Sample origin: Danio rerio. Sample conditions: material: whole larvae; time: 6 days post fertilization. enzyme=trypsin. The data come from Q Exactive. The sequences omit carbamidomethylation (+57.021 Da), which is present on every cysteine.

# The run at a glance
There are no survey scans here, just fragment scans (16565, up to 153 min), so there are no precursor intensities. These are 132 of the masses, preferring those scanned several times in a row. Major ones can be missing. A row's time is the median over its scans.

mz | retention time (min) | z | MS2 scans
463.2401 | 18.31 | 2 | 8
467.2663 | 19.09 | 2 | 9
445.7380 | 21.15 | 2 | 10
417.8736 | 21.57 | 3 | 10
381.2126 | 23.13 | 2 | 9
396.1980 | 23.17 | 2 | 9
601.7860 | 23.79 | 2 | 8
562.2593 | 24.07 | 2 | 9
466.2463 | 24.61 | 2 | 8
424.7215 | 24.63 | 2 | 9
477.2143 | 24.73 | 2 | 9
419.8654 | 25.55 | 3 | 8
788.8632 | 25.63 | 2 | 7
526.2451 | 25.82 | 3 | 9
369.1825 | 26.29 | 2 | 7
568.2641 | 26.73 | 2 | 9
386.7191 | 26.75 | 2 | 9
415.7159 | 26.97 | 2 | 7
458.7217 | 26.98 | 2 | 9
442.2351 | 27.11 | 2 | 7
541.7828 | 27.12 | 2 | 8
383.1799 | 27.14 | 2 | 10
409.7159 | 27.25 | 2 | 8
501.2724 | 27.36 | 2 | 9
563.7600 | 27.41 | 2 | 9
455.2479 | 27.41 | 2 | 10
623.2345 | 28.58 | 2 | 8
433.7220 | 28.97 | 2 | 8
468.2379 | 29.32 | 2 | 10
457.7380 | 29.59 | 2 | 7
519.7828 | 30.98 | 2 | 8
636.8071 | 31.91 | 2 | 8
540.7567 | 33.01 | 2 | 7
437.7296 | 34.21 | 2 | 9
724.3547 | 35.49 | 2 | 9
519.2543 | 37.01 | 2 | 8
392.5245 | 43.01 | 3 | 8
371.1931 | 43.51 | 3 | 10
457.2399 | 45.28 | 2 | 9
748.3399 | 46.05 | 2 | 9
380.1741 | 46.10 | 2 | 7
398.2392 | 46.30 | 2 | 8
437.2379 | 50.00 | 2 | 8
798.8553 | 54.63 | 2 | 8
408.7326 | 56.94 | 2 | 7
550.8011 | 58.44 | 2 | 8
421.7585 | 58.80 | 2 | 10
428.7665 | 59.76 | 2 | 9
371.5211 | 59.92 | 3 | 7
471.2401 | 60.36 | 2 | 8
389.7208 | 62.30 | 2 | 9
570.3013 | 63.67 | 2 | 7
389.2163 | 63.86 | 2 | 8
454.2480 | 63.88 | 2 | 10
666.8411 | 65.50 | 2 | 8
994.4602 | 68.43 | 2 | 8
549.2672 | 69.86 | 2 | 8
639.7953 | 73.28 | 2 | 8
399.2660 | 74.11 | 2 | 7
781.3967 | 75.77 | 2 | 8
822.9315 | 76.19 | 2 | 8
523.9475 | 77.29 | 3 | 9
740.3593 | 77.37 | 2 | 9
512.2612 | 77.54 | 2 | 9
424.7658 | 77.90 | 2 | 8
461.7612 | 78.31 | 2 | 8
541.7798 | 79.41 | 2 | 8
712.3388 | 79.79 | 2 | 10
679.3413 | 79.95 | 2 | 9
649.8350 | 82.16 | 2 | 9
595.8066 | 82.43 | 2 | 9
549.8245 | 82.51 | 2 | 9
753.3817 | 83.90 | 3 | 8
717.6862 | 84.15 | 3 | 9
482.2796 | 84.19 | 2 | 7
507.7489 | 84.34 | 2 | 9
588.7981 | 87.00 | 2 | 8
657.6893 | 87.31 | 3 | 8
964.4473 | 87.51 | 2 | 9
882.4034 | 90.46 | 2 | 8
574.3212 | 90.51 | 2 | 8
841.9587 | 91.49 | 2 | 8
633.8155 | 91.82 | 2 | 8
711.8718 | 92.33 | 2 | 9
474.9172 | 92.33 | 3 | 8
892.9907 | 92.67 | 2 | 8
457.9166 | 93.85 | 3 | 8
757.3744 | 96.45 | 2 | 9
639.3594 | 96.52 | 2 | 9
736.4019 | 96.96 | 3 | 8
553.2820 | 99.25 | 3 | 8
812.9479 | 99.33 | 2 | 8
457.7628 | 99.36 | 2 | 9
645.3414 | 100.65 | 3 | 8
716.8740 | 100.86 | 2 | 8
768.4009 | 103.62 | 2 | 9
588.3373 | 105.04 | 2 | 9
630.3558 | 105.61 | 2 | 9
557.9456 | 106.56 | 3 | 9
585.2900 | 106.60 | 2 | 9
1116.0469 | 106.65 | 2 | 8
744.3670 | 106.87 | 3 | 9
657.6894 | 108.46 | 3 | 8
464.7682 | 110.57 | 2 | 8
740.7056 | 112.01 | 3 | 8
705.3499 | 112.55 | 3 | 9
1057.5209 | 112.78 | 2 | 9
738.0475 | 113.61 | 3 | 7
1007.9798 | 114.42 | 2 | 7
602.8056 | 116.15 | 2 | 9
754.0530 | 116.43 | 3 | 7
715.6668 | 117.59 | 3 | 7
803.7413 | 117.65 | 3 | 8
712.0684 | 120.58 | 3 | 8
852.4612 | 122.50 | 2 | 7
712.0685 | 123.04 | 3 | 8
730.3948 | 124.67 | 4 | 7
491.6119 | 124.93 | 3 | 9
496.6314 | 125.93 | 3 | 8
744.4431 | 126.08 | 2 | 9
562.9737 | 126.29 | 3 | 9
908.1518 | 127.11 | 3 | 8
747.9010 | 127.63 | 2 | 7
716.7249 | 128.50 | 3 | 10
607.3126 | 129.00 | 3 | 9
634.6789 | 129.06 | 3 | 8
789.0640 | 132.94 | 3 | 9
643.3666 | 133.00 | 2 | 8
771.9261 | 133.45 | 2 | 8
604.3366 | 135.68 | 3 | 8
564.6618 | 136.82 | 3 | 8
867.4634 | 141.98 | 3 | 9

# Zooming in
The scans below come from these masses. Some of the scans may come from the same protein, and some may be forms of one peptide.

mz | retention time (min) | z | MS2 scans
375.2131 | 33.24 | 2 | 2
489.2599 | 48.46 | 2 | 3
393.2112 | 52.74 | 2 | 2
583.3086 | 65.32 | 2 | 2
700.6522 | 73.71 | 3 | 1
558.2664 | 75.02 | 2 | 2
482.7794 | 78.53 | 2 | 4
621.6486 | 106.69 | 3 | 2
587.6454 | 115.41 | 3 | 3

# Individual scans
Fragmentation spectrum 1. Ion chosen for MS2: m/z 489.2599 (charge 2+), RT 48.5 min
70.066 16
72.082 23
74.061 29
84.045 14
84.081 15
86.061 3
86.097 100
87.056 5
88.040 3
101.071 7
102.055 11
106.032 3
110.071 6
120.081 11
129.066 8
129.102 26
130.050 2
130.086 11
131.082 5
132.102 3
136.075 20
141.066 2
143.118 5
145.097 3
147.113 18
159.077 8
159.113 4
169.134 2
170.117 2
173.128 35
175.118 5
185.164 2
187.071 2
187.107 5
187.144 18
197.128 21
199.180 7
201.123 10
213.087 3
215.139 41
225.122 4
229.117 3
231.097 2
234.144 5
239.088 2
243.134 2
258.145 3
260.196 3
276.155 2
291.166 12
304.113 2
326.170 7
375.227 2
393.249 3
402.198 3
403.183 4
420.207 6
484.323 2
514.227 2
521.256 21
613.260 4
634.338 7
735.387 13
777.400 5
Possible peptides:
1. EITLTEGSK	very strong
Assigned peaks: 74.06 immonium T, 84.05 immonium E-H2O, 84.08 immonium K-NH3, 86.10 immonium L/I, 102.06 a1, 129.10 y1-H2O, 130.09 y1-NH3, 147.11 y1, 159.08 int. EG-CO, 187.07 int. EG, 213.09 int. TE-H2O, 215.14 a2, 225.12 b2-H2O, 231.10 int. TE, 234.14 y2, 243.13 b2, 291.17 y3, 326.17 b3-H2O, 402.20 y4-H2O, 403.18 y4-NH3, 420.21 y4, 521.26 y5, 634.34 y6, 735.39 y7

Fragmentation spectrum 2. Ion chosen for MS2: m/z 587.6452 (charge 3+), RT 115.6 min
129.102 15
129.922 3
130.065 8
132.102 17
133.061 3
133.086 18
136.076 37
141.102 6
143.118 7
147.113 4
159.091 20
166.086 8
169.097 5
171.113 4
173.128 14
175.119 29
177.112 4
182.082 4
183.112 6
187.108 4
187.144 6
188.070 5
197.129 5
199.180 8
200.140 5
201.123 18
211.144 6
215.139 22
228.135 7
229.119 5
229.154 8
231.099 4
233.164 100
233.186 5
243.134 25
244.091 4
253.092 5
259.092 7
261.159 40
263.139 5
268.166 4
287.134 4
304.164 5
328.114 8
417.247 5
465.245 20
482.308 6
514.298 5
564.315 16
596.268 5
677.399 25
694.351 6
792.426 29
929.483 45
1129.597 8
Possible peptides:
1. LFIEESIHDIFLER	very strong
Assigned peaks: 173.13 int. SI-CO, 175.12 y1, 183.11 int. SI-H2O, 201.12 int. SI, 215.14 int. IE-CO, 229.12 int. DI, 231.10 int. EE-CO, 233.16 a2, 243.13 int. IE, 253.09 int. HD, 259.09 int. EE, 261.16 b2, 287.13 y2-NH3, 304.16 y2, 417.25 y3, 465.25 y7(2+), 564.32 y4, 677.40 y5, 694.35 y11(2+), 792.43 y6, 929.48 y7, 1129.60 y9

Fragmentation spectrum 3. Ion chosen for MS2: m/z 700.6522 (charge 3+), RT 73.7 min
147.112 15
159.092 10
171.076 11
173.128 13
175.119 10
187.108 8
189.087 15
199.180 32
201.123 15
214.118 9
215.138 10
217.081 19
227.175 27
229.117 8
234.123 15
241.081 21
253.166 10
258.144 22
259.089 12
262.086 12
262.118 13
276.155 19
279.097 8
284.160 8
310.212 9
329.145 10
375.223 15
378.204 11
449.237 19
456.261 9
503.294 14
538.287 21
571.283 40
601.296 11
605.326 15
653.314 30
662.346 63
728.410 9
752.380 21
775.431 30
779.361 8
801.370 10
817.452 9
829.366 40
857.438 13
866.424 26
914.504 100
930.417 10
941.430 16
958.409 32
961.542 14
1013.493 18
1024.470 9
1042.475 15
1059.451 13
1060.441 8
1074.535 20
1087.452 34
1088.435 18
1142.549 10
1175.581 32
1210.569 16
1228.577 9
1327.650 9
Possible peptides:
1. LRGEDEEEEFNVDYVEK	very strong
Assigned peaks: 147.11 y1, 253.17 b2-NH3, 258.14 y2-H2O, 276.16 y2, 329.15 int. NVD, 375.22 y3, 456.26 b4, 538.29 y4, 571.28 b5, 653.31 y5, 752.38 y6, 801.37 a7, 829.37 b7, 866.42 y7, 930.42 a8, 958.41 b8, 1013.49 y8, 1059.45 a9, 1087.45 b9

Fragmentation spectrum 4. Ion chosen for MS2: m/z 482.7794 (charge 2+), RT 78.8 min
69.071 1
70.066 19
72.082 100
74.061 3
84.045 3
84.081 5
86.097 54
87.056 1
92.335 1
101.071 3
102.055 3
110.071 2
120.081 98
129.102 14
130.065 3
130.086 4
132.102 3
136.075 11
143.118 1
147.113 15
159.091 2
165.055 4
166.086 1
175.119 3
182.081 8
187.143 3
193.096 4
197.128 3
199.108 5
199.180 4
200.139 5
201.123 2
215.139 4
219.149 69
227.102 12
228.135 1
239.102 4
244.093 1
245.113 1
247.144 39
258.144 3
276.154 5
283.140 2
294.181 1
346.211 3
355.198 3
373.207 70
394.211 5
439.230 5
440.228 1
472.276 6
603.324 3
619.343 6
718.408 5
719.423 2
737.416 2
Possible peptides:
1. VFVFVPEK	very strong
Assigned peaks: 70.07 immonium P, 72.08 immonium V, 84.05 immonium E-H2O, 84.08 immonium K-NH3, 102.06 immonium E, 120.08 immonium F, 129.10 y1-H2O, 130.09 y1-NH3, 147.11 y1, 197.13 int. VP, 199.11 int. PE-CO, 219.15 a2, 227.10 int. PE, 247.14 b2, 258.14 y2-H2O, 276.15 y2, 346.21 b3, 355.20 y3-H2O, 373.21 y3, 394.21 int. FVF, 472.28 y4, 619.34 y5, 718.41 y6

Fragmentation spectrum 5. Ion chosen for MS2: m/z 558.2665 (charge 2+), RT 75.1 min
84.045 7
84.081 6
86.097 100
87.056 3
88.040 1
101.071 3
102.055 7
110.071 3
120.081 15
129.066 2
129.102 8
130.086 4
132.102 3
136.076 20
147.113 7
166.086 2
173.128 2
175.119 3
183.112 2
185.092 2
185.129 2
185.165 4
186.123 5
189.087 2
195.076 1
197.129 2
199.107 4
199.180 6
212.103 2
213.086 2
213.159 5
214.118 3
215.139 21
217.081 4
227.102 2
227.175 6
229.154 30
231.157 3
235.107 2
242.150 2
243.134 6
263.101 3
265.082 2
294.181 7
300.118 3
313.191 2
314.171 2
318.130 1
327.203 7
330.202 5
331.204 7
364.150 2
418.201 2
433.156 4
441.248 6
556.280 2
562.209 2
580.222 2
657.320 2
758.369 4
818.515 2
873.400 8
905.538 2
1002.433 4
Possible peptides:
1. IEDTTDFFK	very strong
Assigned peaks: 84.05 immonium E-H2O, 84.08 immonium K-NH3, 86.10 immonium L/I, 88.04 immonium D, 102.06 immonium E, 120.08 immonium F, 129.10 y1-H2O, 130.09 y1-NH3, 147.11 y1, 189.09 int. DT-CO, 215.14 a2, 217.08 int. DT, 235.11 int. DF-CO, 243.13 b2, 263.10 int. DF, 294.18 y2, 300.12 int. DTT-H2O, 318.13 int. DTT, 364.15 int. TDF, 433.16 int. DTTD, 441.25 y3, 556.28 y4, 657.32 y5, 758.37 y6, 873.40 y7, 1002.43 y8

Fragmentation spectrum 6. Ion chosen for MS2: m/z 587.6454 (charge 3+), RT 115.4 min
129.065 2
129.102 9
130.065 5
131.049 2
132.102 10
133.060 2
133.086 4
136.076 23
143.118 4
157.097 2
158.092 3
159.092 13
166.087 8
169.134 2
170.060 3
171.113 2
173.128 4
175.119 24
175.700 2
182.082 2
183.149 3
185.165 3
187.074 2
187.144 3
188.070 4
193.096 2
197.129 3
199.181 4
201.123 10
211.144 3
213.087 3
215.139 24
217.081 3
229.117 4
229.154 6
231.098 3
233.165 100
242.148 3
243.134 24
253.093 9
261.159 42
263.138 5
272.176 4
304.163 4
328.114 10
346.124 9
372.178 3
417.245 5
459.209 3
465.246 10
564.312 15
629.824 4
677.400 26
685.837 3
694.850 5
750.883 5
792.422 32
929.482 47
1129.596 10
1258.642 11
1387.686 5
Same precursor as scan 2 and at about the same time. The peaks in common include scan 2's y2, y3, y4, y5, y6, y7, y7(2+) and y9.
Possible peptides:
1. LFIEESIHDIFLER	very strong
Assigned peaks: 158.09 y1-NH3, 173.13 int. SI-CO, 175.12 y1, 201.12 int. SI, 215.14 int. IE-CO, 217.08 int. ES, 229.12 int. DI, 233.17 a2, 243.13 int. IE, 253.09 int. HD, 261.16 b2, 304.16 y2, 328.11 int. EES-H2O, 346.12 int. EES, 372.18 int. IEE, 417.25 y3, 459.21 int. IEES, 465.25 y7(2+), 564.31 y4, 629.82 y10(2+), 677.40 y5, 685.84 y11-NH3(2+), 750.88 y12(2+), 792.42 y6, 929.48 y7, 1129.60 y9, 1258.64 y10, 1387.69 y11

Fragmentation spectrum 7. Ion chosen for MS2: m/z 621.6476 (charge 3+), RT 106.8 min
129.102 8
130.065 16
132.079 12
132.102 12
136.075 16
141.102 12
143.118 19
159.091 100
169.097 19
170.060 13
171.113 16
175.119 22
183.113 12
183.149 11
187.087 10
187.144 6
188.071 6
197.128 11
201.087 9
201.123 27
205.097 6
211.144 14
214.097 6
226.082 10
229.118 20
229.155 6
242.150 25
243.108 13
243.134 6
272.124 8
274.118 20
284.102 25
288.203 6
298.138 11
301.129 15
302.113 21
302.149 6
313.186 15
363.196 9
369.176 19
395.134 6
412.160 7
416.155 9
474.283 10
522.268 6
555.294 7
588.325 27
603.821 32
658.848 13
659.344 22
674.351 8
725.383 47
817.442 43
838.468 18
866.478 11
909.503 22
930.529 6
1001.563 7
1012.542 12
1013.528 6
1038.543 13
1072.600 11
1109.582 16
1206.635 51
Possible peptides:
1. IDWNQPAEAIHNWIR	very strong
Assigned peaks: 141.10 int. PA-CO, 159.09 immonium W, 169.10 int. PA, 175.12 y1, 201.09 int. AE, 201.12 a2, 229.12 b2, 243.11 int. NQ, 272.12 int. AEA, 274.12 int. DW-CO, 288.20 y2, 298.14 int. PAE, 301.13 int. WN, 302.11 int. DW, 363.20 y5(2+), 369.18 int. PAEA, 416.16 int. DWN, 474.28 y3, 555.29 y9(2+), 588.33 y4, 603.82 y10(2+), 658.85 y11-H2O(2+), 659.34 y11-NH3(2+), 725.38 y5, 838.47 y6, 909.50 y7, 1038.54 y8, 1109.58 y9, 1206.64 y10

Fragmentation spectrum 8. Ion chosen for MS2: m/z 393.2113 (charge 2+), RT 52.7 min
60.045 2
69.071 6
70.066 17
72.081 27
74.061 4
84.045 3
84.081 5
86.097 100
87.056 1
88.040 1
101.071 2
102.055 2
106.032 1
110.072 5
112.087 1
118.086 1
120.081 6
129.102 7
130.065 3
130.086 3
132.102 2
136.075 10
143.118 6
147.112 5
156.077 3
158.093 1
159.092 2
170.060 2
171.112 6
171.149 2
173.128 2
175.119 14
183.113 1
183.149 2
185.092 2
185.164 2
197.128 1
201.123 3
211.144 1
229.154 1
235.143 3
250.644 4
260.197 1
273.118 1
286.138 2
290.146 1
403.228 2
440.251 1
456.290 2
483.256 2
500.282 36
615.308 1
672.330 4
Possible peptides:
1. IGDPLDR	very strong
Assigned peaks: 70.07 immonium P, 86.10 immonium L/I, 88.04 immonium D, 112.09 immonium R-NH3, 143.12 a2, 158.09 y1-NH3, 171.11 b2, 175.12 y1, 183.15 int. PL-CO, 211.14 int. PL, 250.64 y4(2+), 273.12 y2-NH3, 286.14 b3, 290.15 y2, 403.23 y3, 483.26 y4-NH3, 500.28 y4, 615.31 y5, 672.33 y6

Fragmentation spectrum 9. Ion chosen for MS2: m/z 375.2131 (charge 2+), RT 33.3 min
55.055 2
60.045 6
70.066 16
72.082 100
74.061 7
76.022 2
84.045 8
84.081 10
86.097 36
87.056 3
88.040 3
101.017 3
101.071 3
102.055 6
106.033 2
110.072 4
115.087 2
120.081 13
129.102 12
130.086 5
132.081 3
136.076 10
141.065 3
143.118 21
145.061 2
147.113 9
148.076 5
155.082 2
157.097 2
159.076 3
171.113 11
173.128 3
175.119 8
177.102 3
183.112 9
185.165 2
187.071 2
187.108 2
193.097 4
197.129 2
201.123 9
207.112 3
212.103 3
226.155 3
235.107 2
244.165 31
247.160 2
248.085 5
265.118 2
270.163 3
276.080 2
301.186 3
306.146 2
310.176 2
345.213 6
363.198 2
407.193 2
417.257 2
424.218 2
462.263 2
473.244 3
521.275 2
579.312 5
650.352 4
Possible peptides:
1. VAAYTPK	strong
Assigned peaks: 70.07 immonium P, 72.08 immonium V, 74.06 immonium T, 84.08 immonium K-NH3, 129.10 y1-H2O, 130.09 y1-NH3, 136.08 immonium Y, 143.12 a2, 147.11 y1, 171.11 b2, 207.11 int. AY-CO, 226.16 y2-H2O, 235.11 int. AY, 244.17 y2, 265.12 int. YT, 306.15 int. AAY, 345.21 y3, 407.19 int. AAYT, 579.31 y5, 650.35 y6

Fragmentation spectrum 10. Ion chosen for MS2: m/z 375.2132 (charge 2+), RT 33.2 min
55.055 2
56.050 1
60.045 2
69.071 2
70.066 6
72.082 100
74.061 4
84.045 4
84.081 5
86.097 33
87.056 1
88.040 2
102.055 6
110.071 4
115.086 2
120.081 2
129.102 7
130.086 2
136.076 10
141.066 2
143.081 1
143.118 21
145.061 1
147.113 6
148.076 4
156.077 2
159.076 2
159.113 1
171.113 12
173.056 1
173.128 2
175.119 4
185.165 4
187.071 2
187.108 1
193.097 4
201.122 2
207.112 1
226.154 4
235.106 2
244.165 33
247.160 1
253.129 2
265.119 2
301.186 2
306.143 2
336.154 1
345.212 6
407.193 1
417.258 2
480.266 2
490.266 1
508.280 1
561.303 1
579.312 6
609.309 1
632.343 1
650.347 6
Same precursor as scan 9 and at about the same time. The peaks in common include scan 9's b2, y1, y2, y3, y5 and y6.
Possible peptides:
1. VAAYTPK	very strong
Assigned peaks: 70.07 immonium P, 72.08 immonium V, 74.06 immonium T, 84.08 immonium K-NH3, 115.09 int. AA-CO, 129.10 y1-H2O, 130.09 y1-NH3, 136.08 immonium Y, 143.08 int. AA, 143.12 a2, 147.11 y1, 171.11 b2, 207.11 int. AY-CO, 226.15 y2-H2O, 235.11 int. AY, 244.17 y2, 265.12 int. YT, 306.14 int. AAY, 336.15 int. AYT, 345.21 y3, 407.19 int. AAYT, 490.27 y4-H2O, 508.28 y4, 561.30 y5-H2O, 579.31 y5, 632.34 y6-H2O, 650.35 y6

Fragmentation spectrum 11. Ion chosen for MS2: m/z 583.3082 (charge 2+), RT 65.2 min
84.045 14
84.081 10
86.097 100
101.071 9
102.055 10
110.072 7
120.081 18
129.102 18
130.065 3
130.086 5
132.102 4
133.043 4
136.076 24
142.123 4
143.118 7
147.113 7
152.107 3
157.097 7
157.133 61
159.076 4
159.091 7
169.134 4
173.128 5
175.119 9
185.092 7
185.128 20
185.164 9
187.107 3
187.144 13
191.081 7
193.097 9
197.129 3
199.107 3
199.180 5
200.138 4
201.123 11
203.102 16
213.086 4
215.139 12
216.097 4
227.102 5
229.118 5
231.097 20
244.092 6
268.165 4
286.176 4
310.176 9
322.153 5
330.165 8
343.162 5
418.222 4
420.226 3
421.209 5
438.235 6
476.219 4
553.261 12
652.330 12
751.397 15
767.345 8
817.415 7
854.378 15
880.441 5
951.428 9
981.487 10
Possible peptides:
1. AITEVVDQYK	very strong
Assigned peaks: 84.05 immonium E-H2O, 84.08 immonium K-NH3, 86.10 immonium L/I, 101.07 immonium Q, 102.06 immonium E, 129.10 y1-H2O, 130.09 y1-NH3, 136.08 immonium Y, 147.11 y1, 157.13 a2, 185.13 b2, 201.12 int. EV-CO, 203.10 int. TE-CO, 213.09 int. TE-H2O, 216.10 int. DQ-CO, 229.12 int. EV, 231.10 int. TE, 244.09 int. DQ, 268.17 b3-H2O, 286.18 b3, 310.18 y2, 330.17 int. TEV, 343.16 int. VDQ, 420.23 y3-H2O, 421.21 y3-NH3, 438.24 y3, 553.26 y4, 652.33 y5, 751.40 y6, 880.44 y7, 981.49 y8
Another precursor seems to contribute: LTPSGYEWGR (2+), giving 175.12 y1, 215.14 b2, 418.22 y3, 767.35 y6, 854.38 y7, 951.43 y8

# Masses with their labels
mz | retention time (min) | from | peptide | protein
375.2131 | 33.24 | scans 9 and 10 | VAAYTPK | scarb2b
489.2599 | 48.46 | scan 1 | EITLTEGSK | scarb2b
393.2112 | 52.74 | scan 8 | IGDPLDR | aldh1l1
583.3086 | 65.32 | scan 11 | AITEVVDQYK | aldh1l1
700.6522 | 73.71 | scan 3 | LRGEDEEEEFNVDYVEK | aldh1l1
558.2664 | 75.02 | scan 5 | IEDTTDFFK | aldh1l1
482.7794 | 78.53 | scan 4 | VFVFVPEK | scarb2b
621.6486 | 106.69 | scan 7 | IDWNQPAEAIHNWIR | aldh1l1
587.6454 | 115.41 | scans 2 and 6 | LFIEESIHDIFLER | aldh1l1

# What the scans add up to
- Scans 1, 4, 9 and 10: 3 peptides of Lysosome membrane protein 2 isoform X1 (scarb2b, A0A2R8Q7M1). These scans cover residues 42-50 and 112-126 of its 523 residues.
- Scans 2, 3, 5, 6, 7, 8 and 11: 6 peptides of 10-formyltetrahydrofolate dehydrogenase (aldh1l1, E3NZ06). These scans cover residues 65-74, 211-225, 342-350, 396-412, 714-727 and 737-743 of its 903 residues.